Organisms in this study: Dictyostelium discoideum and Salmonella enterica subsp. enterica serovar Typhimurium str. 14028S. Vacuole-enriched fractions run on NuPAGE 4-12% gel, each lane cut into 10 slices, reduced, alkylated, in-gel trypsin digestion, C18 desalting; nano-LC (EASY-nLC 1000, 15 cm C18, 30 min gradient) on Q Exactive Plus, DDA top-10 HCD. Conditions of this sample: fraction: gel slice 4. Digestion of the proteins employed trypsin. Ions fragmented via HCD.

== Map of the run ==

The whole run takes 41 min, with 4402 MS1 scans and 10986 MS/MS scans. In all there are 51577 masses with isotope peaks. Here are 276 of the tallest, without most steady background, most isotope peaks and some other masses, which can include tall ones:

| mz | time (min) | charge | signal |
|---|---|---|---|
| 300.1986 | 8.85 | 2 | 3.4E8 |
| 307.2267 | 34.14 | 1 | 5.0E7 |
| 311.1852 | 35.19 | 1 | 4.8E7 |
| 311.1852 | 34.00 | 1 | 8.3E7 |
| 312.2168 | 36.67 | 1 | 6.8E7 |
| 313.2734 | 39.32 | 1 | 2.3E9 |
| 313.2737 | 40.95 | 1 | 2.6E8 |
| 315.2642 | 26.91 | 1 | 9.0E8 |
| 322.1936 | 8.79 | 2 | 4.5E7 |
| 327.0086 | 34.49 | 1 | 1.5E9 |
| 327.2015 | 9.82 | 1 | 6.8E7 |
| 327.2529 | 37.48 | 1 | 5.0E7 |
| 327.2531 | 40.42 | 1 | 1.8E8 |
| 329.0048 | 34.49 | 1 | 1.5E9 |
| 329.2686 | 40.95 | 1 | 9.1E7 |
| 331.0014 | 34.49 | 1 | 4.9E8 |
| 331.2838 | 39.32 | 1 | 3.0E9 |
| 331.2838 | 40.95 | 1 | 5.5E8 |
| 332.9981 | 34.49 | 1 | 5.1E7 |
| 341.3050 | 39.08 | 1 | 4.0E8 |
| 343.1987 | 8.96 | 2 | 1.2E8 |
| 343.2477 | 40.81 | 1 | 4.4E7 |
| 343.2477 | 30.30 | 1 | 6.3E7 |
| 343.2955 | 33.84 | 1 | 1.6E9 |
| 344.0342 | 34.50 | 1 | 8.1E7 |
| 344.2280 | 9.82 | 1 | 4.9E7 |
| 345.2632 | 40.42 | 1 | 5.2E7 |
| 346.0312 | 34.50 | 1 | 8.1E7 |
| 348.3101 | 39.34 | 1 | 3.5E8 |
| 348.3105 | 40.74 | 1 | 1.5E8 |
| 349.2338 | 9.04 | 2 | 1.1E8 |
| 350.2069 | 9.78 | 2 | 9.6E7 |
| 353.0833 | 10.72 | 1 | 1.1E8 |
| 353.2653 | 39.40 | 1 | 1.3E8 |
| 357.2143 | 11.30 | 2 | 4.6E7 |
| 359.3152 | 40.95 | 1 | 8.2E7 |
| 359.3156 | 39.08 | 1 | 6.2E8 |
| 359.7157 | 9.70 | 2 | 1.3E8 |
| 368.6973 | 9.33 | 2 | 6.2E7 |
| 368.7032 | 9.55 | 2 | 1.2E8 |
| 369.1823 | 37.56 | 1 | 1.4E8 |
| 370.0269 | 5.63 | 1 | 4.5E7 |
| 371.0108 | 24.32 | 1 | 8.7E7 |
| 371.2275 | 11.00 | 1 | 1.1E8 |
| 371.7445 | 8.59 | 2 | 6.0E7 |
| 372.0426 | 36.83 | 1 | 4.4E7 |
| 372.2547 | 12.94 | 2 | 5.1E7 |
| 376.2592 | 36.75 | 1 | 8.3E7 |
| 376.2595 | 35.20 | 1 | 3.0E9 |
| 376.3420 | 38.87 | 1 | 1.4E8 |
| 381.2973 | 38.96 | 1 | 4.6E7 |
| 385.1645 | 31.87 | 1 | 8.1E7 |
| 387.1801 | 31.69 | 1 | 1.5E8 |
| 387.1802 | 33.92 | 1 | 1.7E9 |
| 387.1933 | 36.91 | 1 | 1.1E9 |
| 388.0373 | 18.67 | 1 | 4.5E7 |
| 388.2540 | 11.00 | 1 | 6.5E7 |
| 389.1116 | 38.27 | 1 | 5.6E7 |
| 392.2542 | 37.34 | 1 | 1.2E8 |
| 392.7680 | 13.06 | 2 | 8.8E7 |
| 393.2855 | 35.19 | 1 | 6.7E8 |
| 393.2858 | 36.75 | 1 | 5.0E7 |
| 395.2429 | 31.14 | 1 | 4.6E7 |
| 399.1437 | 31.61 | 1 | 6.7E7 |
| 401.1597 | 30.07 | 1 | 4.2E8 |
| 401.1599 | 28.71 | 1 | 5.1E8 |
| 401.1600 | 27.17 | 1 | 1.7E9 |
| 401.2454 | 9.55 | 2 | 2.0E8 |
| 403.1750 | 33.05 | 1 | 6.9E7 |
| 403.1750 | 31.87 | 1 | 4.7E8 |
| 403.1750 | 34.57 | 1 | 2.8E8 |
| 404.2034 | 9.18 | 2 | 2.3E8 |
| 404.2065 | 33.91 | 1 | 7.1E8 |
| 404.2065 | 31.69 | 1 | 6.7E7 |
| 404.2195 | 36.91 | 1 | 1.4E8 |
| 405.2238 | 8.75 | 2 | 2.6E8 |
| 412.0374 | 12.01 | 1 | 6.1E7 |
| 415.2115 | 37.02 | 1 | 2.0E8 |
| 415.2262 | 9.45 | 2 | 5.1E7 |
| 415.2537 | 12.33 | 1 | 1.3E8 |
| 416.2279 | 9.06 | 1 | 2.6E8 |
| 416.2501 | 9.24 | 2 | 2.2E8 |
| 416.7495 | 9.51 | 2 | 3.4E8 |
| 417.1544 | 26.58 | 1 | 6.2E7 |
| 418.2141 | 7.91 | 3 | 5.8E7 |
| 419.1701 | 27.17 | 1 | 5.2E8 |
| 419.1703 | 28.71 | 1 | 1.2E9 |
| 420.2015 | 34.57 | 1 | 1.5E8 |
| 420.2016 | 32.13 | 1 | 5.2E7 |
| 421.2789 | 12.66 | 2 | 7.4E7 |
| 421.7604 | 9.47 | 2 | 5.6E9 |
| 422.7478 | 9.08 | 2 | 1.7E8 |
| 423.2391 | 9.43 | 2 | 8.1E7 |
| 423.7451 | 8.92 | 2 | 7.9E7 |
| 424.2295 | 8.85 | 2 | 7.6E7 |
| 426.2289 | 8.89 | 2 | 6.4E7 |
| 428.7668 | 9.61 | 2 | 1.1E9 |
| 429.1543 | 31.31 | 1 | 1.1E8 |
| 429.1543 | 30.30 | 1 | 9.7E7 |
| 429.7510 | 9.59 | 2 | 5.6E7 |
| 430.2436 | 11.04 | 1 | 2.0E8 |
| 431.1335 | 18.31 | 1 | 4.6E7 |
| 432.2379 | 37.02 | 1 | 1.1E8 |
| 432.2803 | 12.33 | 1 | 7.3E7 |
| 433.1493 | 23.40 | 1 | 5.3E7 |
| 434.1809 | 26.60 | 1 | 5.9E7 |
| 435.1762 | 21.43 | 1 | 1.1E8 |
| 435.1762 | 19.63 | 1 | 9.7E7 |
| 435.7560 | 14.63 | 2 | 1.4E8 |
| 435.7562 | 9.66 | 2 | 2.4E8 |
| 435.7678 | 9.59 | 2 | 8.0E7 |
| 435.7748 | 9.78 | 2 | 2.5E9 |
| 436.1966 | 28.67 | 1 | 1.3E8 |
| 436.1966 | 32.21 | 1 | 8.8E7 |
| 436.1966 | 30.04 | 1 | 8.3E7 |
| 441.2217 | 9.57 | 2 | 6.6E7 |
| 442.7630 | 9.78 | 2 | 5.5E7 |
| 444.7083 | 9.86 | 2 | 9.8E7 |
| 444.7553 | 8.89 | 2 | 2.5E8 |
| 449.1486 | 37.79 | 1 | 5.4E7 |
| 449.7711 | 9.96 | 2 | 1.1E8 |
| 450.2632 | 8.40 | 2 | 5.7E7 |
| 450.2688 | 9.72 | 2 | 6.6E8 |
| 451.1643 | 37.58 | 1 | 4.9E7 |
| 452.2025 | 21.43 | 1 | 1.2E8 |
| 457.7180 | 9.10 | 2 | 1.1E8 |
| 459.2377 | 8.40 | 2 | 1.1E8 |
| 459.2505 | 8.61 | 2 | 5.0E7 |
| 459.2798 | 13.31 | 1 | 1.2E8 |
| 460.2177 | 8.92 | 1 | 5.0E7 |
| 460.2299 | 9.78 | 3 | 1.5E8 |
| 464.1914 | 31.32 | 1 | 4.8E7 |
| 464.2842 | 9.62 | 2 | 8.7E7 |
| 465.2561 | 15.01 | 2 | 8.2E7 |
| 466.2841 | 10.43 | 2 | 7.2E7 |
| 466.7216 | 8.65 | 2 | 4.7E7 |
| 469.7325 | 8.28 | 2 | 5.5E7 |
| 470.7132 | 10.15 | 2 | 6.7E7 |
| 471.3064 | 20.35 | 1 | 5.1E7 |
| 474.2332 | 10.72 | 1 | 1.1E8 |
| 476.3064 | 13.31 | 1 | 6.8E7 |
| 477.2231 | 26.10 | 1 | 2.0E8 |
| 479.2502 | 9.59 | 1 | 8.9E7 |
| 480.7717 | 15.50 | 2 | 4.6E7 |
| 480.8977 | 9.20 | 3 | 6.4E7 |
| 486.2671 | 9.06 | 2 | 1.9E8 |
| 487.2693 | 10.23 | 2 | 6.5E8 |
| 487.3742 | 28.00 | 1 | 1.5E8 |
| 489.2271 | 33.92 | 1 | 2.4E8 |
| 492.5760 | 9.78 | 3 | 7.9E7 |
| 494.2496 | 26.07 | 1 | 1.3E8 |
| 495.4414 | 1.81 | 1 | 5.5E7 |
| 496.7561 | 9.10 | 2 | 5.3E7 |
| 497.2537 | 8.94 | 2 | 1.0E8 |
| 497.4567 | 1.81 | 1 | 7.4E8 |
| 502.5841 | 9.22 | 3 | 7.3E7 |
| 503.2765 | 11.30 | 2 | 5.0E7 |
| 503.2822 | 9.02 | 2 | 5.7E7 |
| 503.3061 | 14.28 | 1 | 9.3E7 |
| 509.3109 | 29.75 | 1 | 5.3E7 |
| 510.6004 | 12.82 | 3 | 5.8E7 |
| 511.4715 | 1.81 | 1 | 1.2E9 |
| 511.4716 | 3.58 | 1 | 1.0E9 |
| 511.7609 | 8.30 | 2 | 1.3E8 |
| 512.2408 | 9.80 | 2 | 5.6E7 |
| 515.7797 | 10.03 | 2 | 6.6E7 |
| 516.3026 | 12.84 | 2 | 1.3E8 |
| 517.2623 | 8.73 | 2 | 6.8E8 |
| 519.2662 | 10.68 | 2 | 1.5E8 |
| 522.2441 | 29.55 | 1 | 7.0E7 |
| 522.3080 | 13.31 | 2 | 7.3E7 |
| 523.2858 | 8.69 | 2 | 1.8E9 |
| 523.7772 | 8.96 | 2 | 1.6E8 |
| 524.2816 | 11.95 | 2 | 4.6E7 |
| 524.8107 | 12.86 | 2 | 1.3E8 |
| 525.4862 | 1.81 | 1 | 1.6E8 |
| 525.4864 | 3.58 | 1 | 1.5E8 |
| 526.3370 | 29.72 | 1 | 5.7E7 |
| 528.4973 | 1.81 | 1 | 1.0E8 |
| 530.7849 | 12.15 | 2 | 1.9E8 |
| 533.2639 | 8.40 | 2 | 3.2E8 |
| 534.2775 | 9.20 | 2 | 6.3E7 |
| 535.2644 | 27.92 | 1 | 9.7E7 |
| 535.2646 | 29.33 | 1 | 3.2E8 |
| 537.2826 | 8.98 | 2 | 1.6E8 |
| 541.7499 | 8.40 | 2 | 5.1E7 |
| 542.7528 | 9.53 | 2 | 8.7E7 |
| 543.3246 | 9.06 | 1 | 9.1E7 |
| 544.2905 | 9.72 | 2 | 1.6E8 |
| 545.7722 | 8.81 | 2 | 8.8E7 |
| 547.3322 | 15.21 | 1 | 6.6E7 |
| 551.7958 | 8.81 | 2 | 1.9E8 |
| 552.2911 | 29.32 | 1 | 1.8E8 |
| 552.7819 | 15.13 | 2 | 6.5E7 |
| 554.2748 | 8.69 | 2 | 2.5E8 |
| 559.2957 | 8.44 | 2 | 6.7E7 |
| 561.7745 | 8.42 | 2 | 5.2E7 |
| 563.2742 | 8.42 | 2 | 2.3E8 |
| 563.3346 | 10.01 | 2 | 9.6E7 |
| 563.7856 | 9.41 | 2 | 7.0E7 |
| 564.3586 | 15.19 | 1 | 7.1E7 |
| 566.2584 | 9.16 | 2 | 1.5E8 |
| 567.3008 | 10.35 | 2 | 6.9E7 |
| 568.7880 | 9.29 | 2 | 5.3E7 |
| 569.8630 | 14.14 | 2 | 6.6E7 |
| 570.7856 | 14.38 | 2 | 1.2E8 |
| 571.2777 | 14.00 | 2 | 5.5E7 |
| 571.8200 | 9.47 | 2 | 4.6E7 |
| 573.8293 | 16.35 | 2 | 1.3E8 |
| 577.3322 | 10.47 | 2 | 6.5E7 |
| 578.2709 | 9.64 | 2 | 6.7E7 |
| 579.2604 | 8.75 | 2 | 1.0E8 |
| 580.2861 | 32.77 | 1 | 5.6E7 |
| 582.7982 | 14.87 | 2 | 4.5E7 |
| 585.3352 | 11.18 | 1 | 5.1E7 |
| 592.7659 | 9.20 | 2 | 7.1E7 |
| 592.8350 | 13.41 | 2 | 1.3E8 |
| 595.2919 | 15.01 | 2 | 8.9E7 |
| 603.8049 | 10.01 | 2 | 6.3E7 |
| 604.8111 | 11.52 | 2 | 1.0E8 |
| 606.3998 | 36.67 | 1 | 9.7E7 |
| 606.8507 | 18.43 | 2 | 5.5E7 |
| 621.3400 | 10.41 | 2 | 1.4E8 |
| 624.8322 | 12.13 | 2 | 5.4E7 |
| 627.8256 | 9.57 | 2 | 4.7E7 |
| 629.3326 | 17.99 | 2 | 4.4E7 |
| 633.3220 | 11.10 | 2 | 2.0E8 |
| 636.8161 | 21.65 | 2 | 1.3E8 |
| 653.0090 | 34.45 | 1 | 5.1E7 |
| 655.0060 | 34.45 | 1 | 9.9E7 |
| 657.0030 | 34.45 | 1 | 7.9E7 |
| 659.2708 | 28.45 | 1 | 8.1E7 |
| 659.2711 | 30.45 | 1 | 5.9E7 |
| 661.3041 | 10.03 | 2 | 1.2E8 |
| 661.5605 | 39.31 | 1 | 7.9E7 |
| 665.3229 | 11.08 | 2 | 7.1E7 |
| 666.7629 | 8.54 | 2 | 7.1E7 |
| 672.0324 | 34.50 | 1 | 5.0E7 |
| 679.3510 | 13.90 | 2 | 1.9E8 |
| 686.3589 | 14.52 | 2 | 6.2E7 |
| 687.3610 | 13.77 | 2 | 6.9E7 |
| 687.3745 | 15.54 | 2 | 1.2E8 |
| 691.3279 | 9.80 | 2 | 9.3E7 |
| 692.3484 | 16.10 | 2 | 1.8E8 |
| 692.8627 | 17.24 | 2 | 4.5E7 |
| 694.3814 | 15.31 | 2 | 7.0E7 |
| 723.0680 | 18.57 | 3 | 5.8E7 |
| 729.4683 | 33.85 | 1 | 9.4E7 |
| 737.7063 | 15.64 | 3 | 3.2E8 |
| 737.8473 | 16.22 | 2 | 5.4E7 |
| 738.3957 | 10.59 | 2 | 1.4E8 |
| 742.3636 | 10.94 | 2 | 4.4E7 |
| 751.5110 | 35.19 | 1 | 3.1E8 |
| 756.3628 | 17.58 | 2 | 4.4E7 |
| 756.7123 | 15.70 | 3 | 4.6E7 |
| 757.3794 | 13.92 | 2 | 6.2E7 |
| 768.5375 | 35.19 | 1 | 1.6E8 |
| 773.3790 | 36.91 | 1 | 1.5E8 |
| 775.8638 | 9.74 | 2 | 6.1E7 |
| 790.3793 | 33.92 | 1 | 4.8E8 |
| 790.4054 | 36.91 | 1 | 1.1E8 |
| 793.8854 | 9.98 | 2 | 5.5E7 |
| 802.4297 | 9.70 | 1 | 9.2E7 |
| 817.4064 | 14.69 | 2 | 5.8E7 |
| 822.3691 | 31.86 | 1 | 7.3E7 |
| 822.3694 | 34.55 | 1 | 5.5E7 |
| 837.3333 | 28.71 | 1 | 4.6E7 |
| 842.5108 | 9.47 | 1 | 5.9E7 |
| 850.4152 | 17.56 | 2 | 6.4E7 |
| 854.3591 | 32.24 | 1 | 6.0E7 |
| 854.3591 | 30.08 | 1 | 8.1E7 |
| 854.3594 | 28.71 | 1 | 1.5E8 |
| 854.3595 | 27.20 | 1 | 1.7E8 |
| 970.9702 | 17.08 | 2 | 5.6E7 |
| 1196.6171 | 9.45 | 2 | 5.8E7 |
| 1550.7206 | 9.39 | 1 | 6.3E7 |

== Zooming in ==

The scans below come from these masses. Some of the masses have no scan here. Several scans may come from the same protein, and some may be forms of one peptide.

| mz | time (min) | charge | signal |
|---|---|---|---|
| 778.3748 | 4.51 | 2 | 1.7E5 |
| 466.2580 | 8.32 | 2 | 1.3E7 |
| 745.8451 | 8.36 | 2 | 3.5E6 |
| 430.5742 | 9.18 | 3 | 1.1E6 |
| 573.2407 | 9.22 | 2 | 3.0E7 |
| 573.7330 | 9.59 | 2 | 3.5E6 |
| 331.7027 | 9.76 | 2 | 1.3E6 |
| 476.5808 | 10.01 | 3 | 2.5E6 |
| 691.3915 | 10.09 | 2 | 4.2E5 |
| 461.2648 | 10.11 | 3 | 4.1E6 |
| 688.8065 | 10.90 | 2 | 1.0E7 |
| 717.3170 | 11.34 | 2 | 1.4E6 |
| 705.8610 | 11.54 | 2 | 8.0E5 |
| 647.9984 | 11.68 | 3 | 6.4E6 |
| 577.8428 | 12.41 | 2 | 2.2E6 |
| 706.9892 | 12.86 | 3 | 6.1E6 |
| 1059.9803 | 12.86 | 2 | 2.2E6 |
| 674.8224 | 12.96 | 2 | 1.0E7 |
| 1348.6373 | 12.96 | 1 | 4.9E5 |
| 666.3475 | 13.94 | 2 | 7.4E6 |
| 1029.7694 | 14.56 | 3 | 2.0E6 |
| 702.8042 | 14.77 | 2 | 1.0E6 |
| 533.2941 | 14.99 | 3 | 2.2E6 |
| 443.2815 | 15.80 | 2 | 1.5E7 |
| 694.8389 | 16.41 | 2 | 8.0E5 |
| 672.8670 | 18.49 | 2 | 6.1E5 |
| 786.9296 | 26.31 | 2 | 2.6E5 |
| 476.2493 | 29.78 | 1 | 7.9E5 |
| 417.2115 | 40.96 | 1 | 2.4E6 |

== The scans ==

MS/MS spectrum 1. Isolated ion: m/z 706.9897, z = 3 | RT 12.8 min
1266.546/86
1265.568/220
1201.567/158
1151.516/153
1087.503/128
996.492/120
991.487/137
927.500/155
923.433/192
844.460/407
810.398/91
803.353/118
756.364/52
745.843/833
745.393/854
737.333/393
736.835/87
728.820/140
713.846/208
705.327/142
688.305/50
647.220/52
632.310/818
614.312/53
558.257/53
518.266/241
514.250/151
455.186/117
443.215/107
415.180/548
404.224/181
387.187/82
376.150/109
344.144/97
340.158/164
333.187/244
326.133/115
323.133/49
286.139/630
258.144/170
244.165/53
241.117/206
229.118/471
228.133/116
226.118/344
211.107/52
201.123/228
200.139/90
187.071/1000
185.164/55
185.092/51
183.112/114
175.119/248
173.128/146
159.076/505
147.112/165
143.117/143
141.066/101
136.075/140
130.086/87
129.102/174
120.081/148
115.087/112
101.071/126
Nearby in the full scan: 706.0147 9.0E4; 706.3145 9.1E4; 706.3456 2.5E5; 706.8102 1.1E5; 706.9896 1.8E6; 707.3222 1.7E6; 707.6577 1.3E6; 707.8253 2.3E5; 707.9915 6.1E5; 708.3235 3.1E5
Possible peptides:
- DAVEVDPQNC(+57.02)M(+15.99)VLNNAGTR (very strong, 99%)
From: Protein DD3-3 (DD3-3, Q58A42)
Annotation:
mz,ion
187.071,b2
745.393,y7
745.843,y13^2
632.310,y6
286.139,b3
415.180,b4
159.076,a2
229.118,internal-VE
844.460,y8
737.333,y13-NH3^2
226.118,internal-PQ
175.119,y1
333.187,y3
518.266,y5
201.123,internal-VE-CO
1265.568,y11
713.846,y13-CH4SO^2
404.224,y4
258.144,a3
340.158,internal-PQN
1201.567,y11-CH4SO
927.500,y9-CH4SO
1151.516,y10
514.250,b5
991.487,y9
101.071,imm(Q)
803.353,y14^2
455.186,internal-DPQN
228.133,internal-LN
326.133,internal-EVD-H2O
443.215,internal-VEVD
344.144,internal-EVD
200.139,internal-LN-CO
736.835,y13-H2O^2
387.187,a4
211.107,internal-VE-H2O
688.305,y12-H2O^2

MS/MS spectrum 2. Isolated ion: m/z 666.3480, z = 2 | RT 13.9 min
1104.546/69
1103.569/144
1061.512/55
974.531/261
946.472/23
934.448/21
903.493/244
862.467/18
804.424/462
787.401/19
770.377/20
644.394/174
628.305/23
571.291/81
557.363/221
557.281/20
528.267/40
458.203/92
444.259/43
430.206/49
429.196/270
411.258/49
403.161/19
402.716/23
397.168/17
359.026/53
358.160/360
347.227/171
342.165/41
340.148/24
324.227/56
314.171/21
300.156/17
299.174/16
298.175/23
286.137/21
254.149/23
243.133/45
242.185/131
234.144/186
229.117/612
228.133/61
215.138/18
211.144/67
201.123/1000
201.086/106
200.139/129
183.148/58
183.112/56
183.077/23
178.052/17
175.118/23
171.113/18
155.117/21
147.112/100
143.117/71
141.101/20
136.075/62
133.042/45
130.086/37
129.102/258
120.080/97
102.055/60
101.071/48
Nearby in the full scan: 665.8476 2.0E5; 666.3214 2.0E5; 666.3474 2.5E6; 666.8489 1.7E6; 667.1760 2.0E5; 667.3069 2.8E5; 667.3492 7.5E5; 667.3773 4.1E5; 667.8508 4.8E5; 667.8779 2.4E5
Possible peptides:
- DLEAVC(+57.02)SPIISK (very strong, 99%)
From: Heat shock cognate 70 kDa protein 2 (hspE-1, Q557E0)
Annotation:
mz,ion
201.123,a2
229.117,b2
804.424,y7
358.160,b3
429.196,b4
974.531,y9
129.102,y1-H2O
903.493,y8
557.363,y5
234.144,y2
644.394,y6
347.227,y3
1103.569,y10
201.086,internal-EA
147.112,y1
458.203,internal-C(+57.02)SPI
143.117,internal-AV-CO
211.144,internal-PI
102.055,imm(E)
183.148,internal-PI-CO
324.227,internal-PII
411.258,internal-SPII
243.133,internal-LE
133.042,imm(C(cam))
528.267,b5
130.086,y1-NH3
340.148,b3-H2O
298.175,internal-SPI
183.077,internal-EA-H2O
402.716,y7^2
314.171,internal-LEA
787.401,y7-NH3
215.138,internal-LE-CO
171.113,internal-AV
300.156,internal-EAV

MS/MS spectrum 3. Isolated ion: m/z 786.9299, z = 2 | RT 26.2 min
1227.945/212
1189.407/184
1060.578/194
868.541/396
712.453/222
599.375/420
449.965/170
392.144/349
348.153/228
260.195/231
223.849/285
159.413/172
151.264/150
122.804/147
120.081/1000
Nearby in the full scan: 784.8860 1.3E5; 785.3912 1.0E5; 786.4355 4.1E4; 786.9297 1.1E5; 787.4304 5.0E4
Possible peptides:
- (+42.01)-SAFEDLGVLPEIIK (strong, 90%)
From: Probable ATP-dependent RNA helicase ddx1 (ddx1, Q55CP6)
Annotation:
mz,ion
120.081,imm(F)
599.375,y5
868.541,y8
392.144,internal-FED
260.195,y2
348.153,b3
712.453,y6

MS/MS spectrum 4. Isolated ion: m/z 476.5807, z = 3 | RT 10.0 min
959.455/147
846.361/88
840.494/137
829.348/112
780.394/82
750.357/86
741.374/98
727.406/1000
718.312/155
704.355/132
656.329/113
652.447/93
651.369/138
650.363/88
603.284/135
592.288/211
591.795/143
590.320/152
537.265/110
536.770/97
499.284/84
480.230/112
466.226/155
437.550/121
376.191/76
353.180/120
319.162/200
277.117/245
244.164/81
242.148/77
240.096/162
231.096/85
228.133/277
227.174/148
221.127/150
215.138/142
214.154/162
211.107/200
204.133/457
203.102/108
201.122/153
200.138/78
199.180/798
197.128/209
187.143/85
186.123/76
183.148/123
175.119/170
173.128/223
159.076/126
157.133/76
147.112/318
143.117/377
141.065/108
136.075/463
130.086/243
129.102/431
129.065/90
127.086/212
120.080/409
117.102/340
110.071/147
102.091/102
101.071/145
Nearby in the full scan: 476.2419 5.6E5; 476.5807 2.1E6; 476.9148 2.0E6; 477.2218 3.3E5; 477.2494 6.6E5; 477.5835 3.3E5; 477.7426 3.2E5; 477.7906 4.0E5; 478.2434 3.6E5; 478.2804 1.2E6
Possible peptides:
- VQQLLQDHFN(+0.98)GK (very strong, 99%)
From: Heat shock cognate 70 kDa protein 2 (hspE-1, Q557E0)
Annotation:
mz,ion
204.133,y2
129.102,y1-H2O
120.080,imm(F)
147.112,y1
228.133,b2
130.086,y1-NH3
592.288,y10-NH3^2
319.162,y3
211.107,b2-NH3
466.226,y4
718.312,y6
110.071,imm(H)
959.455,y8
101.071,imm(Q)
591.795,y10-H2O^2
603.284,y5
480.230,y8^2
829.348,y7-NH3
536.770,y9^2
846.361,y7
200.138,a2
186.123,y2-H2O

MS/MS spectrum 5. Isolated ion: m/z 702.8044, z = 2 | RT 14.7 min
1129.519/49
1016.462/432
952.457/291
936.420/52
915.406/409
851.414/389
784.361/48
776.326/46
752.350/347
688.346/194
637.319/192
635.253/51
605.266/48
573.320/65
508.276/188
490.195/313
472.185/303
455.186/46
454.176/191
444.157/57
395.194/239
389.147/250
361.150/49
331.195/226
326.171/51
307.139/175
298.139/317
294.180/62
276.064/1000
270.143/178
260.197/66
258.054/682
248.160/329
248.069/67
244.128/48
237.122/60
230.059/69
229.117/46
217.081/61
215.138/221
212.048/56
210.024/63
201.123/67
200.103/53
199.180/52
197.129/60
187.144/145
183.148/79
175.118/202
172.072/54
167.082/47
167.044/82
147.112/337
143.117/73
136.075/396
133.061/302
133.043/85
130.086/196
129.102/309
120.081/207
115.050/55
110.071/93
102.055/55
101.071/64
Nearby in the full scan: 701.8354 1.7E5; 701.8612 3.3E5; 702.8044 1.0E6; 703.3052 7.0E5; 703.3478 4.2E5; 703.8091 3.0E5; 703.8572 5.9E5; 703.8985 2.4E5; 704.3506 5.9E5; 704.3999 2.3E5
Possible peptides:
- (+27.99)-SC(+57.02)LTYDELM(+15.99)TK (strong, 90%)
From: Protein DD3-3 (DD3-3, Q58A42)
Annotation:
mz,ion
276.064,b2
258.054,b2-H2O
1016.462,y8
915.406,y7
136.075,imm(Y)
851.414,y7-CH4SO
752.350,y6
147.112,y1
248.160,y2
490.195,b4
129.102,y1-H2O
472.185,b4-H2O
952.457,y8-CH4SO
389.147,b3
395.194,y3
331.195,y3-CH4SO
215.138,internal-LT
130.086,y1-NH3
688.346,y6-CH4SO
637.319,y5
508.276,y4
187.144,internal-LT-CO
133.043,imm(C(cam))
248.069,a2
573.320,y5-CH4SO
197.129,internal-LT-H2O
102.055,imm(E)
635.253,b5-H2O
361.150,a3

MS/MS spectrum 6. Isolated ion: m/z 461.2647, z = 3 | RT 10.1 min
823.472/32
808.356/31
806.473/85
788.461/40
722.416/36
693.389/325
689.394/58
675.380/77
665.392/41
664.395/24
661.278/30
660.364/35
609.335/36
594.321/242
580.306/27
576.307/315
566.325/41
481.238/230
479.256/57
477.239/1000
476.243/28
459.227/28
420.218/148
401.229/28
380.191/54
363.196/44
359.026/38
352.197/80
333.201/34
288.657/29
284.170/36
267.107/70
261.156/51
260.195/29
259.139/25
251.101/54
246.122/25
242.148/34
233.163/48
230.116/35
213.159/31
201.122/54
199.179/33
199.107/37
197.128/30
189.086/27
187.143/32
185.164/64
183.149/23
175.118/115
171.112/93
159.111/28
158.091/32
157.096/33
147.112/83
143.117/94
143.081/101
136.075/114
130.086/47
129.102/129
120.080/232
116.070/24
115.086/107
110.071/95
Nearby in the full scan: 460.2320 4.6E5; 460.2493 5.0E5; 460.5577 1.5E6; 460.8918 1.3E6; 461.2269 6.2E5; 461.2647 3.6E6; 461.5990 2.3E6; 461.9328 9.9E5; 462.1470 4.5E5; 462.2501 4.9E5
Possible peptides:
- TIHEIVLVGGSTR (very strong, 99%)
From: Heat shock cognate 70 kDa protein 2 (hspE-1, Q557E0)
Annotation:
mz,ion
477.239,y5
693.389,b6
576.307,y6
594.321,b5
481.238,b4
420.218,y4
129.102,internal-VG-CO
175.118,y1
110.071,imm(H)
806.473,b7
352.197,b3
675.380,b6-H2O
267.107,internal-HE
185.164,internal-IV-CO
689.394,y7
479.256,internal-HEIV
380.191,internal-IHE
363.196,y3
665.392,a6
566.325,a5
788.461,y8
230.116,y5-H2O^2
157.096,internal-VG
187.143,a2
158.091,y1-NH3
213.159,internal-IV
197.128,b2-H2O
288.657,y6^2
459.227,y5-H2O
189.086,internal-ST
259.139,y2-NH3

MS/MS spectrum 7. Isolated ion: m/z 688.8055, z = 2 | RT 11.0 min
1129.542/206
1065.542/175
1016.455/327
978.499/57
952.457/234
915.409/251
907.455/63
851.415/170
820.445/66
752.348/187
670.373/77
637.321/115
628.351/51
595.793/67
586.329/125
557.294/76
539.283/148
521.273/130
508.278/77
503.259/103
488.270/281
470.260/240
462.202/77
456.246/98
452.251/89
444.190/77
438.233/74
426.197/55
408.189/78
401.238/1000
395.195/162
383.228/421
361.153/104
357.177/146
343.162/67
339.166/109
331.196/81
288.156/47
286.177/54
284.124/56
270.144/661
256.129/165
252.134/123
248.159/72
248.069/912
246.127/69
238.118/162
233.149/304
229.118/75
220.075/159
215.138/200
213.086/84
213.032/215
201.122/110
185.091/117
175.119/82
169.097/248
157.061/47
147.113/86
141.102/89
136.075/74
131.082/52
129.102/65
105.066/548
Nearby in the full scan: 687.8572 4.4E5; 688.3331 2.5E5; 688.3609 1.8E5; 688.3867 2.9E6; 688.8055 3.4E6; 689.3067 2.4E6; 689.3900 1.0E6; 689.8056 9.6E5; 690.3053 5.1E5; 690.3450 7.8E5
Relative to scan 5, the neutral mass is about 28.00 Da lighter. The peaks in common include scan 5's y1, y2, y3, y4, y5, y6, y7 and y8. Moved by the same mass: that scan's b2 to 248.069, b3 to 361.153, b4 to 462.202.
Possible peptides:
- SC(+57.02)LTYDELM(+15.99)TK (very strong, 99%)
From: Protein DD3-3 (DD3-3, Q58A42)
Annotation:
mz,ion
248.069,b2
1016.455,y8
915.409,y7
952.457,y8-CH4SO
1129.542,y9
752.348,y6
1065.542,y9-CH4SO
851.415,y7-CH4SO
395.195,y3
220.075,a2
637.321,y5
361.153,b3
147.113,y1
331.196,y3-CH4SO
444.190,b4-H2O
508.278,y4
462.202,b4
136.075,imm(Y)
248.159,y2
129.102,y1-H2O

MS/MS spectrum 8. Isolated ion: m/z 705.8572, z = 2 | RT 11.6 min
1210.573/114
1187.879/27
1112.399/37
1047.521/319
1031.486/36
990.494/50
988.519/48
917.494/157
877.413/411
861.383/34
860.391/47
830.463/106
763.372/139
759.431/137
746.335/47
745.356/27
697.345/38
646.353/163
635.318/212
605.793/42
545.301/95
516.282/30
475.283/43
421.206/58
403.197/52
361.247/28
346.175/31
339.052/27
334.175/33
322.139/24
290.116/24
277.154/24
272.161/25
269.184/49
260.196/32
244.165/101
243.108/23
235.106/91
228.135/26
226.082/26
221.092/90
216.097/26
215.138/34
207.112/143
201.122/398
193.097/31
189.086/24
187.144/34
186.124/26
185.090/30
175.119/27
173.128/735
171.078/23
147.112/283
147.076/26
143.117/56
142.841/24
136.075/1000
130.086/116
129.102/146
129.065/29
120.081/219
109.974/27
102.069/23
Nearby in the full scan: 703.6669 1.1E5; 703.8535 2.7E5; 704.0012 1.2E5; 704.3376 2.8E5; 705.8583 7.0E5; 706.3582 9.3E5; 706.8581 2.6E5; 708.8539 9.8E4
Possible peptides:
- SLYGLNQC(+57.02)NTIK (very strong, 99%)
From: EGF-like domain-containing protein (DDB_G0277541, Q54ZN2)
Annotation:
mz,ion
136.075,imm(Y)
173.128,a2
877.413,y7
201.122,b2
1047.521,y9
147.112,y1
635.318,y5
129.102,y1-H2O
763.372,y6
130.086,y1-NH3
1210.573,y10
221.092,internal-YG
421.206,b4
403.197,b4-H2O
990.494,y8
860.391,y7-NH3
746.335,y6-NH3
475.283,y4
605.793,y10^2
697.345,parent-NH3^2
215.138,internal-TI
187.144,internal-TI-CO
334.175,internal-LYG
260.196,y2
346.175,b3-H2O
193.097,internal-YG-CO
516.282,b5-H2O
361.247,y3
745.356,y6-H2O
216.097,internal-NT
228.135,internal-LN
277.154,internal-LY
243.108,internal-NQ

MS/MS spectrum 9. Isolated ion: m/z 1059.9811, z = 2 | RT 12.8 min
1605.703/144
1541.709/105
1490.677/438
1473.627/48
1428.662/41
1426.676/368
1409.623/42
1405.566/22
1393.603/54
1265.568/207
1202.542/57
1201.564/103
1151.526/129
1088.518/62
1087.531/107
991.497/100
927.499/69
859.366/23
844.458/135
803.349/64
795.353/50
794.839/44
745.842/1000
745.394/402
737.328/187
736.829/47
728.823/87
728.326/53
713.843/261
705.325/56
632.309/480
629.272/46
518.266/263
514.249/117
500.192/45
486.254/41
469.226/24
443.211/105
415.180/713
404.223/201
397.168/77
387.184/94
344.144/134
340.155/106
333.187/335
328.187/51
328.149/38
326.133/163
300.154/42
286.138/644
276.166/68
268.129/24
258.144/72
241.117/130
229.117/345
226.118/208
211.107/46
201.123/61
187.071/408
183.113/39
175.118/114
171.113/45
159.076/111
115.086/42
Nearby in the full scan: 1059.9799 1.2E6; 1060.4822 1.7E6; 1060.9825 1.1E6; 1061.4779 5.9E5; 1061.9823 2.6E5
The same neutral mass as scan 1, in a different charge state and at about the same time. Shared peaks include scan 1's y6, y7, y8, y9, y10, y11, y13^2 and y14^2.
Possible peptides:
- DAVEVDPQNC(+57.02)M(+15.99)VLNNAGTR (very strong, 99%)
From: Protein DD3-3 (DD3-3, Q58A42)
Annotation:
mz,ion
745.842,y13^2
415.180,b4
286.138,b3
632.309,y6
1490.677,y13
187.071,b2
745.394,y7
1426.676,y13-CH4SO
229.117,internal-VE
333.187,y3
518.266,y5
713.843,y13-CH4SO^2
226.118,internal-PQ
1265.568,y11
404.223,y4
737.328,y13-NH3^2
326.133,internal-EVD-H2O
1605.703,y14
844.458,y8
344.144,internal-EVD
1151.526,y10
514.249,b5
175.118,y1
159.076,a2
1087.531,y10-CH4SO
443.211,internal-VEVD
1541.709,y14-CH4SO
1201.564,y11-CH4SO
991.497,y9
387.184,a4
397.168,b4-H2O
258.144,a3
927.499,y9-CH4SO
276.166,y2
803.349,y14^2
201.123,internal-VE-CO
328.187,internal-VEV
629.272,b6
211.107,internal-VE-H2O
171.113,internal-AV
500.192,internal-PQNC(+57.02)
794.839,y14-NH3^2
300.154,internal-AVE
486.254,a5
268.129,b3-H2O

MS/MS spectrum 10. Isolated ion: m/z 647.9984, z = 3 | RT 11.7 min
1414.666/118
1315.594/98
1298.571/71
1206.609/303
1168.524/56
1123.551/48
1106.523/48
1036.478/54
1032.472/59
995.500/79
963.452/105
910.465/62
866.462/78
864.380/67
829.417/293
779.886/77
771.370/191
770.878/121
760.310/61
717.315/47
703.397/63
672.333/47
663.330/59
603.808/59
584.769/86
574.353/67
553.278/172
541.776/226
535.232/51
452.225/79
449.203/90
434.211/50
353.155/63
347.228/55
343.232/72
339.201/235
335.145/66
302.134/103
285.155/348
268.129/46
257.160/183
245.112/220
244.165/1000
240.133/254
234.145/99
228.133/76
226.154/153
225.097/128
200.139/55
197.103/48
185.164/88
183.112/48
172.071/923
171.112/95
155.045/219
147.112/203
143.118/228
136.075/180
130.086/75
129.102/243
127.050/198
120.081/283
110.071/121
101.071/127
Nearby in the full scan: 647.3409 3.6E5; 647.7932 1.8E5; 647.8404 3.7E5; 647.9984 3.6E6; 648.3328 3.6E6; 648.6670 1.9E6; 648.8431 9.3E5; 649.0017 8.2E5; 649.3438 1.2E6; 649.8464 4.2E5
Possible peptides:
- GNIVQSHPAQEYQFVPK (very strong, 99%)
From: Protein DD3-3 (DD3-3, Q58A42)
Annotation:
mz,ion
244.165,y2
172.071,b2
285.155,b3
1206.609,y10
829.417,y14^2
120.081,imm(F)
129.102,y1-H2O
155.045,b2-NH3
147.112,y1
771.370,y13-NH3^2
257.160,a3
136.075,imm(Y)
553.278,y14^3
226.154,y2-H2O
225.097,internal-SH
101.071,imm(Q)
770.878,y13-H2O^2
110.071,imm(H)
452.225,internal-VQSH
779.886,y13^2
228.133,internal-NI
130.086,y1-NH3
343.232,y3
335.145,internal-QSH-H2O
353.155,internal-QSH
910.465,y7
603.808,y10^2
663.330,y11-H2O^2
200.139,internal-NI-CO
434.211,internal-HPAQ
197.103,internal-SH-CO
672.333,y11^2
717.315,internal-PAQEYQ
268.129,b3-NH3

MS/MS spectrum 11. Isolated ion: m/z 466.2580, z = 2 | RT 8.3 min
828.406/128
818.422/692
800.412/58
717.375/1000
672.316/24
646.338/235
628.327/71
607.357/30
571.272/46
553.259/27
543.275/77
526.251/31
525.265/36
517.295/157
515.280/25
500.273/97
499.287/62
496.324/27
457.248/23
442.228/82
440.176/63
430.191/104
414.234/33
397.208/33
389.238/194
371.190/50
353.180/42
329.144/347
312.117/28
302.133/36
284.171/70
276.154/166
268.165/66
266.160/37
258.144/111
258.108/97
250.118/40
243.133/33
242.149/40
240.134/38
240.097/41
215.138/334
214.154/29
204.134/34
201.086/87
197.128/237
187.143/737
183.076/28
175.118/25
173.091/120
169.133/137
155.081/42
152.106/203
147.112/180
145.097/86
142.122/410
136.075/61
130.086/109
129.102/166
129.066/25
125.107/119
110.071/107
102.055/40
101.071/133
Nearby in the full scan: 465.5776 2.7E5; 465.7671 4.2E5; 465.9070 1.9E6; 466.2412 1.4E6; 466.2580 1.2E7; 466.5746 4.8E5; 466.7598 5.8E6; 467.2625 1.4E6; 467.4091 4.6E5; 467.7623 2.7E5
Possible peptides:
- LTAEQIEK (very strong, 99%)
From: Heat shock cognate 70 kDa protein 2 (hspE-1, Q557E0)
Annotation:
mz,ion
717.375,y6
187.143,a2
818.422,y7
329.144,internal-AEQ
215.138,b2
197.128,b2-H2O
646.338,y5
389.238,y3
147.112,y1
129.102,y1-H2O
276.154,y2
517.295,y4
101.071,imm(Q)
173.091,internal-TA
258.144,y2-H2O
130.086,y1-NH3
430.191,internal-TAEQ
258.108,internal-EQ
500.273,y4-NH3
201.086,internal-AE
145.097,internal-TA-CO
442.228,internal-AEQI
543.275,b5
628.327,y5-H2O
268.165,b3-H2O
499.287,y4-H2O
800.412,y7-H2O
371.190,internal-EQI
155.081,internal-TA-H2O
353.180,internal-EQI-H2O
240.097,internal-EQ-H2O
102.055,imm(E)
242.149,internal-QI
302.133,internal-TAE
525.265,b5-H2O
243.133,internal-IE
397.208,b4-H2O
526.251,b5-NH3
214.154,internal-QI-CO
183.076,internal-AE-H2O
515.280,a5
457.248,parent-H2O^2

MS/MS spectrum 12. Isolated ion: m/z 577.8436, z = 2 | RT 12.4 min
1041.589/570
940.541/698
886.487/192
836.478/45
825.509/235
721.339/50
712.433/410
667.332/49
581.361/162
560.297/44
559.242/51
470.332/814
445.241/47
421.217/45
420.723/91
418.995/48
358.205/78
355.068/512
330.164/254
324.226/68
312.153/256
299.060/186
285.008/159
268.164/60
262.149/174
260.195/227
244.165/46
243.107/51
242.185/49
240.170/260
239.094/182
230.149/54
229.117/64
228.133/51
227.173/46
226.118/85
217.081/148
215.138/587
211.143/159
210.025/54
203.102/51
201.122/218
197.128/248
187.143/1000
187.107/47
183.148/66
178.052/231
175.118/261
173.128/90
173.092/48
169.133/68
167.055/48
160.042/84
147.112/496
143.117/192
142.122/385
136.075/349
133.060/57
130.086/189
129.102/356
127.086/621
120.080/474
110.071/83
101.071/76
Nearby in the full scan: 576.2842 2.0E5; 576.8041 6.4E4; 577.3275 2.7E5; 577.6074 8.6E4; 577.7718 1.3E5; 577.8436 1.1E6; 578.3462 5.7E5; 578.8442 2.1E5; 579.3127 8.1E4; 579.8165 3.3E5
Possible peptides:
- ITDLNQPLLK (very strong, 99%)
From: Argonaut-like protein (agnA, Q7KWS3)
Annotation:
mz,ion
187.143,a2
470.332,y4
940.541,y8
215.138,b2
1041.589,y9
147.112,y1
712.433,y6
129.102,y1-H2O
312.153,b3-H2O
330.164,b3
197.128,b2-H2O
825.509,y7
260.195,y2
201.122,internal-DL-CO
130.086,y1-NH3
581.361,y5-NH3
211.143,internal-PL
217.081,internal-TD
226.118,internal-QP
101.071,imm(Q)
324.226,internal-PLL
183.148,internal-PL-CO
229.117,internal-DL
228.133,internal-LN
243.107,internal-NQ
667.332,b6-H2O
242.185,y2-H2O
227.173,internal-LL

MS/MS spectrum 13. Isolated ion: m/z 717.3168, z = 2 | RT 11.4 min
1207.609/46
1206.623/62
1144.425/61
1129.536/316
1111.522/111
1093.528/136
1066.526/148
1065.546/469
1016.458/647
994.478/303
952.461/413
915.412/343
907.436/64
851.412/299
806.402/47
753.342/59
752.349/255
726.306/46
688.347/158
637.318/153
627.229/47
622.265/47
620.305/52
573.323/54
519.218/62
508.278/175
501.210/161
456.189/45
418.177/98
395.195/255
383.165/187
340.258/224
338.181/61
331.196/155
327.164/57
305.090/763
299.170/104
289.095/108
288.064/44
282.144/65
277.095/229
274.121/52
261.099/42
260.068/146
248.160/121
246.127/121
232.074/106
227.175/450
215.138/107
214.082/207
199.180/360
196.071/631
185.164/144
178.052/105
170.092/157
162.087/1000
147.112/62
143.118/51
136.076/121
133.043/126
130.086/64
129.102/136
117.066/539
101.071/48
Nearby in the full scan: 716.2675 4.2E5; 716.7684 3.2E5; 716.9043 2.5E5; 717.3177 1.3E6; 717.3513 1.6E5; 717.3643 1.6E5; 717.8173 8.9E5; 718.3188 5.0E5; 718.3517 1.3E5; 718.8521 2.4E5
Relative to scan 7, this peptide measures about 57.02 Da heavier. The peaks in common include scan 7's y2, y3, y4, y5, y6, y7, y8 and y9. Shifted by that mass: that scan's b2 to 305.090, b3 to 418.177, b4 to 519.218.
Possible peptides:
- (+57.02)-SC(+57.02)LTYDELM(+15.99)TK (moderate, 80%)
From: Protein DD3-3 (DD3-3, Q58A42), if the peptide is right
Annotation:
mz,ion
305.090,b2
1016.458,y8
117.066,a1
1065.546,y9-CH4SO
952.461,y8-CH4SO
915.412,y7
1129.536,y9
851.412,y7-CH4SO
752.349,y6
395.195,y3
277.095,a2
508.278,y4
501.210,b4-H2O
688.347,y6-CH4SO
331.196,y3-CH4SO
637.318,y5
129.102,y1-H2O
133.043,imm(C(cam))
248.160,y2
136.076,imm(Y)
1111.522,y9-H2O
418.177,b3
130.086,y1-NH3
147.112,y1
519.218,b4
573.323,y5-CH4SO

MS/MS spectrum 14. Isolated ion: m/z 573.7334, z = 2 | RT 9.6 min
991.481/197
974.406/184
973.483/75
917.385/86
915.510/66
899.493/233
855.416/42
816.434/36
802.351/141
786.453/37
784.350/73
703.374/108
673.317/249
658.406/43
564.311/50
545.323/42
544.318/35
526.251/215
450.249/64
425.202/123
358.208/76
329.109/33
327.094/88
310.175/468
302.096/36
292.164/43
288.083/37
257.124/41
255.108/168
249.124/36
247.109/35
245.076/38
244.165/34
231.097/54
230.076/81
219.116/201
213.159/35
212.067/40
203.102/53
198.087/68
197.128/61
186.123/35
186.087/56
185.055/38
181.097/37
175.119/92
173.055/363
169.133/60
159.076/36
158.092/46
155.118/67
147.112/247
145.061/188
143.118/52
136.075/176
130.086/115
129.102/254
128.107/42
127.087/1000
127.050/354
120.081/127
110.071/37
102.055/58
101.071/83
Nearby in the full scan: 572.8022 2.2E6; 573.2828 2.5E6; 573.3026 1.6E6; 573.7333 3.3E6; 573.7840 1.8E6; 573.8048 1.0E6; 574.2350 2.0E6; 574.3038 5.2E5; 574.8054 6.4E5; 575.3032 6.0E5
Possible peptides:
- GN(+0.98)GDEFTDYK (very strong, 98%)
From: Protein DD3-3 (DD3-3, Q58A42)
Annotation:
mz,ion
310.175,y2
173.055,b2
129.102,y1-H2O
673.317,y5
147.112,y1
526.251,y4
145.061,a2
974.406,y8
136.075,imm(Y)
120.081,imm(F)
425.202,y3
130.086,y1-NH3
327.094,b4-H2O
917.385,y7
230.076,b3
784.350,y6-H2O
102.055,imm(E)
292.164,y2-H2O
212.067,b3-H2O
245.076,internal-DE
288.083,internal-N(+0.98)GD
249.124,internal-FT
302.096,internal-GDE

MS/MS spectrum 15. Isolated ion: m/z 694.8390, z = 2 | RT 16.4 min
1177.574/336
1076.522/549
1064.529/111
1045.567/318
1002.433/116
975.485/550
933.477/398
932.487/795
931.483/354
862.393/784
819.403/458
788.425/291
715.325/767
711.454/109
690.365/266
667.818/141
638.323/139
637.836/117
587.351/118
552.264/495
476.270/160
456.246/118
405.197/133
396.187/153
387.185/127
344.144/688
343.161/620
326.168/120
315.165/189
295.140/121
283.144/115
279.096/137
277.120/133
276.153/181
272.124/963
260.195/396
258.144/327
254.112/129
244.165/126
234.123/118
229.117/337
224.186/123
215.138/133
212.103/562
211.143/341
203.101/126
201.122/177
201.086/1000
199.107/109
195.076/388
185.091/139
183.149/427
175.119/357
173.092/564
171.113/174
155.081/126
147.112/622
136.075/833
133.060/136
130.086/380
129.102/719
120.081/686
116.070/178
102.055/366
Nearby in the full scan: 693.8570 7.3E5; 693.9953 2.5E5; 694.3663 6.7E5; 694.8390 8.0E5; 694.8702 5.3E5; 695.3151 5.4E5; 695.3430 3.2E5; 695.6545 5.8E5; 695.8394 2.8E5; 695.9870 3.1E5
Possible peptides:
- NPTTLFYFEEK (very strong, 99%)
From: Myosin IE heavy chain (myoE, Q03479)
Annotation:
mz,ion
136.075,imm(Y)
862.393,y6
715.325,y5
129.102,y1-H2O
120.081,imm(F)
147.112,y1
212.103,b2
975.485,y7
1076.522,y8
552.264,y4
819.403,b7-H2O
195.076,b2-NH3
130.086,y1-NH3
102.055,imm(E)
1177.574,y9
258.144,y2-H2O
276.153,y2
396.187,b4-H2O
405.197,y3
387.185,y3-H2O
295.140,b3-H2O

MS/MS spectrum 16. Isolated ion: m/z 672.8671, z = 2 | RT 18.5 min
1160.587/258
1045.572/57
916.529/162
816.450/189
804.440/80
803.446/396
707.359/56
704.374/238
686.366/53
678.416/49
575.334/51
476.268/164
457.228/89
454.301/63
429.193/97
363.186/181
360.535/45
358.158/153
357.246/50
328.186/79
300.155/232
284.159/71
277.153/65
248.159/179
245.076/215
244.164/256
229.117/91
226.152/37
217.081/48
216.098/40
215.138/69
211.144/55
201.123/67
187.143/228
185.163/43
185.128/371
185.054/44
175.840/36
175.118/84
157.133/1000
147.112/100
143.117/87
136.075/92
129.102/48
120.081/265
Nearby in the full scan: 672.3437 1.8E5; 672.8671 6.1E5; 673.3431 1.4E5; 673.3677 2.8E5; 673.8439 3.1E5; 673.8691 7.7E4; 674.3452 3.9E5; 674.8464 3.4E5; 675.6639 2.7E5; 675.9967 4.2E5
Possible peptides:
- AIDELVEVLDTK (very strong, 99%)
From: Elongation factor Tu, mitochondrial (tufm, Q54HB2)
Annotation:
mz,ion
157.133,a2
803.446,y7
185.128,b2
1160.587,y10
704.374,y6
300.155,b3
245.076,internal-DE
363.186,y3
248.159,y2
476.268,y4
916.529,y8
358.158,internal-IDE
147.112,y1
429.193,b4
229.117,internal-ID
457.228,internal-DELV
328.186,internal-VEV
201.123,internal-ID-CO
1045.572,y9
686.366,y6-H2O
575.334,y5
129.102,y1-H2O
217.081,internal-DT

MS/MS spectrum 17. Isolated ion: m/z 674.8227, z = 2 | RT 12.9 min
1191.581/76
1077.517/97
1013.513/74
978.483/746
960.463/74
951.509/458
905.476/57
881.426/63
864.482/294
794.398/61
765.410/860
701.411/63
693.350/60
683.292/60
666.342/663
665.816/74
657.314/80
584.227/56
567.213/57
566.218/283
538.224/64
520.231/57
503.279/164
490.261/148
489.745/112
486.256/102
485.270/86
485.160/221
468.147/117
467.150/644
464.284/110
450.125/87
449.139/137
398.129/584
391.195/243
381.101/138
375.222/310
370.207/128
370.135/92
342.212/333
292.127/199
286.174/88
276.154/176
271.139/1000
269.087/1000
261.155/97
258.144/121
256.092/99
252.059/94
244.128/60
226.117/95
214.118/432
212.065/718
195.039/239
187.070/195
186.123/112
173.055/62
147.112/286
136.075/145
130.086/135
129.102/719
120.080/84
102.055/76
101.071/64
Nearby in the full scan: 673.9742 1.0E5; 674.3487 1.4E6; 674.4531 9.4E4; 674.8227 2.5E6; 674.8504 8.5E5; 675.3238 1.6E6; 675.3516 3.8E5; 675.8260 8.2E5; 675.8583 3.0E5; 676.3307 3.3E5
Possible peptides:
- DGVGDGM(+15.99)LDLVNK (strong, 90%)
From: Argonaut-like protein (agnA, Q7KWS3)
Annotation:
mz,ion
129.102,y1-H2O
342.212,y6-H2O^2
147.112,y1
130.086,y1-NH3
261.155,y2
1077.517,y10
665.816,parent-H2O^2
701.411,y6
173.055,b2
244.128,a3
905.476,y8
584.227,b7-CH4SO

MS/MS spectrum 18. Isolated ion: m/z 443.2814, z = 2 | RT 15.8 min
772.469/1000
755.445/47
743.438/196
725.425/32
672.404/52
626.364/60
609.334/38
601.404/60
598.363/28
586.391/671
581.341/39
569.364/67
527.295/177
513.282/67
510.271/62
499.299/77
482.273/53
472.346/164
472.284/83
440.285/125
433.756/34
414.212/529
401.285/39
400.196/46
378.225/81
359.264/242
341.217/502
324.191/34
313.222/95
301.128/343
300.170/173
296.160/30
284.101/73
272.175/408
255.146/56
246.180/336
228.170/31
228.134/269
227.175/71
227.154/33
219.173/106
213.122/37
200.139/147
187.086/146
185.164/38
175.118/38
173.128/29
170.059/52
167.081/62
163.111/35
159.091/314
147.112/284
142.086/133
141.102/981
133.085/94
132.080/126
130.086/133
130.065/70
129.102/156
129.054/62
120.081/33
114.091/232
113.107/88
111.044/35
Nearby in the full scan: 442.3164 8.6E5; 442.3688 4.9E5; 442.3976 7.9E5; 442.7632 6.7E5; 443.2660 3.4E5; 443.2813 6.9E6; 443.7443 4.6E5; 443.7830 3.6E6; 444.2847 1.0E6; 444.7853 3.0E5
Possible peptides:
- IWNLLVK (very strong, 99%)
From: Protein DD3-3 (DD3-3, Q58A42)
Annotation:
mz,ion
772.469,y6
586.391,y5
414.212,b3
341.217,internal-NLL
272.175,a2
301.128,internal-WN
246.180,y2
159.091,imm(W)
147.112,y1
228.134,internal-NL
359.264,y3
527.295,b4
300.170,b2
472.346,y4
129.102,y1-H2O
200.139,internal-NL-CO
130.086,y1-NH3
440.285,internal-NLLV
378.225,y6-NH3^2
499.299,a4
227.175,internal-LL
569.364,y5-NH3
510.271,b4-NH3
755.445,y6-NH3
228.170,y2-H2O

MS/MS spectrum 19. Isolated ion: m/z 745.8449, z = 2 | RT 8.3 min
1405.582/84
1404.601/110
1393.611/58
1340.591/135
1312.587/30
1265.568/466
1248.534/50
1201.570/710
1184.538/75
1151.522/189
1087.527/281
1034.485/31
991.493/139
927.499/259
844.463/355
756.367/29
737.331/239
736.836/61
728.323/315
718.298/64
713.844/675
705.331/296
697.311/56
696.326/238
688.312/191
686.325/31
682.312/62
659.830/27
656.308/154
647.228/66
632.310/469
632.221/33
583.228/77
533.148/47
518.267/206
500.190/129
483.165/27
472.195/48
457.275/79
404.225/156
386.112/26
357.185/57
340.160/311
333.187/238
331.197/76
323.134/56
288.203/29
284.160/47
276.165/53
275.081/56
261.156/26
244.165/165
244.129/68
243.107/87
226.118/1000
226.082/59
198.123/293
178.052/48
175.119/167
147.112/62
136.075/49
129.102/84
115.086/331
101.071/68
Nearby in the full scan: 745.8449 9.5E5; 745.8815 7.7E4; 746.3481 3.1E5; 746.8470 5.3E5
Compared with scan 1, this peptide measures about 628.27 Da lighter. Shared peaks include scan 1's y3, y4, y5, y6, y8, y9, y10 and y11.
Possible peptides:
- PQNC(+57.02)M(+15.99)VLNNAGTR (very strong, 99%)
From: Protein DD3-3 (DD3-3, Q58A42)
Annotation:
mz,ion
226.118,b2
1201.570,y11-CH4SO
713.844,parent-CH4SO^2
632.310,y6
1265.568,y11
844.463,y8
340.160,b3
198.123,a2
1087.527,y10-CH4SO
927.499,y9-CH4SO
737.331,parent-NH3^2
333.187,y3
518.267,y5
688.312,y12-H2O^2
1151.522,y10
175.119,y1
404.225,y4
991.493,y9
500.190,b4
243.107,internal-QN
583.228,b5-CH4SO
101.071,imm(Q)
647.228,b5
736.836,parent-H2O^2
1393.611,y12
323.134,b3-NH3
697.311,y12^2
275.081,internal-NC(+57.02)
276.165,y2
1248.534,y11-NH3
472.195,a4
483.165,b4-NH3

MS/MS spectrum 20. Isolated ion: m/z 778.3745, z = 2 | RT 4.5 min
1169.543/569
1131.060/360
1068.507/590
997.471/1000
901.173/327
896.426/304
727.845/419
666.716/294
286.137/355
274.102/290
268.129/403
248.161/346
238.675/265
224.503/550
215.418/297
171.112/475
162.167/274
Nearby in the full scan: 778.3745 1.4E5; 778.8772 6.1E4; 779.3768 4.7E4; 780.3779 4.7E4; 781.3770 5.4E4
Possible peptides:
- TPSTTATNSTTSSATK (strong, 90%)
From: Uncharacterized protein DDB_G0280205 (DDB_G0280205, Q54VQ0)
Annotation:
mz,ion
997.471,y10
1068.507,y11
1169.543,y12
171.112,a2
727.845,y15^2
268.129,b3-H2O
286.137,b3
248.161,y2
896.426,y9

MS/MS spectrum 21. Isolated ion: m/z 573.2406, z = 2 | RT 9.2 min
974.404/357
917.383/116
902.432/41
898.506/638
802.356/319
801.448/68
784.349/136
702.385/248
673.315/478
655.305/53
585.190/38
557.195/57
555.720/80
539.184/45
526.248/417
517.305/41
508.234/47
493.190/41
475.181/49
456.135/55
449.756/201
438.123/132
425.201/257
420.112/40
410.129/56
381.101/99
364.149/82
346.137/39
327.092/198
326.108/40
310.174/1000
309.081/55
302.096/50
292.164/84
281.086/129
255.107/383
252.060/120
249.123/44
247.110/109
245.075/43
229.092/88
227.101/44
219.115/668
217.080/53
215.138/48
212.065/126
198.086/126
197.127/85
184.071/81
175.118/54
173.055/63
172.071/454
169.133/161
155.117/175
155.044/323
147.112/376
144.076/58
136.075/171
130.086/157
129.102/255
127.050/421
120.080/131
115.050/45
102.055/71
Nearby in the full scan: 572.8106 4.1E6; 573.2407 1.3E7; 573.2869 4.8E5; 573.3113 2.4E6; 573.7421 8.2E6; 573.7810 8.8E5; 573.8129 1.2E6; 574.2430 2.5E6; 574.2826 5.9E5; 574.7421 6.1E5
Against scan 14, this peptide measures about 0.99 Da lighter. Shared peaks include scan 14's y1, y2, y3, y4, y5, y7 and y8. Shifted by that mass: that scan's b2 to 172.071, b3 to 229.092.
Possible peptides:
- GNGDEFTDYK (very strong, 99%)
From: Protein DD3-3 (DD3-3, Q58A42)
Annotation:
mz,ion
310.174,y2
673.315,y5
172.071,b2
526.248,y4
147.112,y1
974.404,y8
155.044,b2-NH3
802.356,y6
425.201,y3
129.102,y1-H2O
327.092,b4-NH3
136.075,imm(Y)
130.086,y1-NH3
784.349,y6-H2O
120.080,imm(F)
212.065,b3-NH3
917.383,y7
229.092,b3
292.164,y2-H2O
364.149,internal-FTD
102.055,imm(E)
173.055,internal-GD
144.076,a2
456.135,b5-NH3
217.080,internal-TD
655.305,y5-H2O
302.096,internal-GDE
508.234,y4-H2O
249.123,internal-FT
245.075,internal-DE
493.190,internal-DEFT
326.108,b4-H2O
346.137,internal-FTD-H2O

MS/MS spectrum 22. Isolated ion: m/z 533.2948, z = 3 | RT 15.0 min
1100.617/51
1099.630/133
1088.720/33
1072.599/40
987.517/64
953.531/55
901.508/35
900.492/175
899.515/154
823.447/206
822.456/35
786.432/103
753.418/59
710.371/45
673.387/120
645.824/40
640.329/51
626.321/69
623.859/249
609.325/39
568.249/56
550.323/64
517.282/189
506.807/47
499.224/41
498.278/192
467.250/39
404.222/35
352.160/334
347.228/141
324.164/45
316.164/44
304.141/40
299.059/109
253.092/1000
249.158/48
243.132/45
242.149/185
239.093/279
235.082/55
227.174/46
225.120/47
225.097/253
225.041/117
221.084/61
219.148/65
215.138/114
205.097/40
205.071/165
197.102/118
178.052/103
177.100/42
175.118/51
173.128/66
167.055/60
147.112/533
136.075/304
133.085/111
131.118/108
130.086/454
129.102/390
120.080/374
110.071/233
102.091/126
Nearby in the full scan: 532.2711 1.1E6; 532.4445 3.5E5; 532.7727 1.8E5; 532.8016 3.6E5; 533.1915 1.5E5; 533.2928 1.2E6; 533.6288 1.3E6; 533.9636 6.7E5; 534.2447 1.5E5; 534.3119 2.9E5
Possible peptides:
- (+27.99)-SHVFSIIARPDSLK (moderate, 65%)
- S(+27.99)HVFSIIARPDSLK (very weak, 25%)
The peaks do not settle the modification site.
From: Protein DD3-3 (DD3-3, Q58A42)
Annotation (first sequence):
mz,ion
253.092,b2
147.112,y1
130.086,y1-NH3
129.102,y1-H2O
120.080,imm(F)
352.160,b3
225.097,a2
623.859,y11^2
110.071,imm(H)
899.515,y8
347.228,y3
1099.630,y10
673.387,y12^2
786.432,y7
626.321,b11^2
550.323,y10^2
568.249,b5-H2O
235.082,b2-H2O
506.807,y9^2
227.174,internal-II
324.164,a3
499.224,b4

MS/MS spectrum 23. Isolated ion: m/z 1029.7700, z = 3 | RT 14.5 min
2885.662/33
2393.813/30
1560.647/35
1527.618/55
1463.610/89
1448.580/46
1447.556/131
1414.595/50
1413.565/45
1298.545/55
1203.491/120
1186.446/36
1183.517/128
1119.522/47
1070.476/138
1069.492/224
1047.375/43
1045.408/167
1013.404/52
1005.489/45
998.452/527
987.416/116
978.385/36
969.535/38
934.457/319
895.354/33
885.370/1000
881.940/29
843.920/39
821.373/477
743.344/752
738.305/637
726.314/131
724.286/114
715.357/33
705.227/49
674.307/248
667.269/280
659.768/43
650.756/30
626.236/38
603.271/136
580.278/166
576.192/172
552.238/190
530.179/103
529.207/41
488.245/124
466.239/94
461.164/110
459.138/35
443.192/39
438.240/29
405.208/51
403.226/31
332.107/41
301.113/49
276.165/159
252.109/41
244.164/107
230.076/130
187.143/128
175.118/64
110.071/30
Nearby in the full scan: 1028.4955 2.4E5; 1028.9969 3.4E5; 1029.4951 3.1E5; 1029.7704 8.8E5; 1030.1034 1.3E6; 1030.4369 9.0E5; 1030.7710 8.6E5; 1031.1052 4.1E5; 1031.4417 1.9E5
Possible peptides:
- TLNHNYPM(+15.99)TDDELNDDNALFADM(+15.99)ETR (very strong, 99%)
From: Protein DD3-3 (DD3-3, Q58A42)
Annotation:
mz,ion
885.370,y7
743.344,b6
738.305,y6
998.452,y8
821.373,y7-CH4SO
934.457,y8-CH4SO
667.269,y5
674.307,y6-CH4SO
1069.492,y9
552.238,y4
576.192,internal-PM(+15.99)TDD
1045.408,b18^2
580.278,b5
276.165,y2
1070.476,b9-H2O
603.271,y5-CH4SO
1447.556,b12
726.314,b6-NH3
230.076,internal-ND
187.143,a2
1183.517,y10
488.245,y4-CH4SO
1203.491,b10
987.416,b8
724.286,b12^2
461.164,internal-PM(+15.99)TD
466.239,b4
175.118,y1
1527.618,y13
1298.545,y11
405.208,y3
301.113,internal-DNA
1448.580,b25-NH3^2
1005.489,y9-CH4SO
1413.565,y12
659.768,b11^2
252.109,internal-NH
332.107,internal-TDD
529.207,internal-NHNY
443.192,y7^2
1560.647,b13
895.354,b15^2
650.756,b11-H2O^2
110.071,imm(H)
438.240,a4

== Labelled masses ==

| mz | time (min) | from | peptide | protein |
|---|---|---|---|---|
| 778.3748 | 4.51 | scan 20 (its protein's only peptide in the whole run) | TPSTTATNSTTSSATK | DDB_G0280205 (rests on one peptide) |
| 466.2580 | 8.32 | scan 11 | LTAEQIEK | hspE-1 |
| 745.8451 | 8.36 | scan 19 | PQNC(+57.02)M(+15.99)VLNNAGTR | DD3-3 |
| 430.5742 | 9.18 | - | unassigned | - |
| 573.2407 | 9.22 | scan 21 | GNGDEFTDYK | DD3-3 |
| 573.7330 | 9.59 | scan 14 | GN(+0.98)GDEFTDYK | DD3-3 |
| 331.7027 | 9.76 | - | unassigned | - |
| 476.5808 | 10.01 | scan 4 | VQQLLQDHFN(+0.98)GK | hspE-1 |
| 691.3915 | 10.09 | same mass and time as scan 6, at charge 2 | TIHEIVLVGGSTR | hspE-1 |
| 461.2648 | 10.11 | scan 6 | TIHEIVLVGGSTR | hspE-1 |
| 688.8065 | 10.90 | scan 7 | SC(+57.02)LTYDELM(+15.99)TK | DD3-3 |
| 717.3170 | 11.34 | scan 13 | (+57.02)-SC(+57.02)LTYDELM(+15.99)TK (uncertain) | DD3-3, if the peptide is right |
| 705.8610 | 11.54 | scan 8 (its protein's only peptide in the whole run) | SLYGLNQC(+57.02)NTIK | EGF-like domain-containing protein (Q54ZN2) (rests on one peptide) |
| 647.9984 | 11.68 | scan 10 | GNIVQSHPAQEYQFVPK | DD3-3 |
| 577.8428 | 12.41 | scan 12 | ITDLNQPLLK | agnA |
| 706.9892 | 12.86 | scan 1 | DAVEVDPQNC(+57.02)M(+15.99)VLNNAGTR | DD3-3 |
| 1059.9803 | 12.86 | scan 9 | DAVEVDPQNC(+57.02)M(+15.99)VLNNAGTR | DD3-3 |
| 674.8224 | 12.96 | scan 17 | DGVGDGM(+15.99)LDLVNK | agnA |
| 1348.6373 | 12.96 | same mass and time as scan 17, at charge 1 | DGVGDGM(+15.99)LDLVNK | agnA |
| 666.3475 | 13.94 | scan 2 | DLEAVC(+57.02)SPIISK | hspE-1 |
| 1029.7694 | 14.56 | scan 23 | TLNHNYPM(+15.99)TDDELNDDNALFADM(+15.99)ETR | DD3-3 |
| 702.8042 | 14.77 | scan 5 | (+27.99)-SC(+57.02)LTYDELM(+15.99)TK | DD3-3 |
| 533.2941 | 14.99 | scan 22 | (+27.99)-SHVFSIIARPDSLK (site uncertain) | DD3-3 |
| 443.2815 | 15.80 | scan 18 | IWNLLVK | DD3-3 |
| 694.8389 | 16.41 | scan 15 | NPTTLFYFEEK | myoE |
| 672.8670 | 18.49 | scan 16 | AIDELVEVLDTK | tufm |
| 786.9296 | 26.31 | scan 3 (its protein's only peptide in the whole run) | (+42.01)-SAFEDLGVLPEIIK | ddx1 (rests on one peptide) |
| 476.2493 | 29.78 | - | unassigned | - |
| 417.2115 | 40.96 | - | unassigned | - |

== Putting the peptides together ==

- Scans 1, 5, 7, 9, 10, 14, 18, 19, 21, 22 and 23: 8 peptides of Protein DD3-3 (DD3-3, Q58A42). These scans cover residues 325-334, 373-386, 390-396, 400-416, 458-483, 493-503 and 509-527 of its 616 residues. Scan 13 may belong here too.
- Scans 2, 4, 6 and 11: 4 peptides of Heat shock cognate 70 kDa protein 2 (hspE-1, Q557E0). These scans cover residues 329-341, 345-356, 509-516 and 597-608 of its 632 residues.
- Scans 12 and 17: 2 peptides of Argonaut-like protein (agnA, Q7KWS3). These scans cover residues 490-499 and 819-831 of its 979 residues.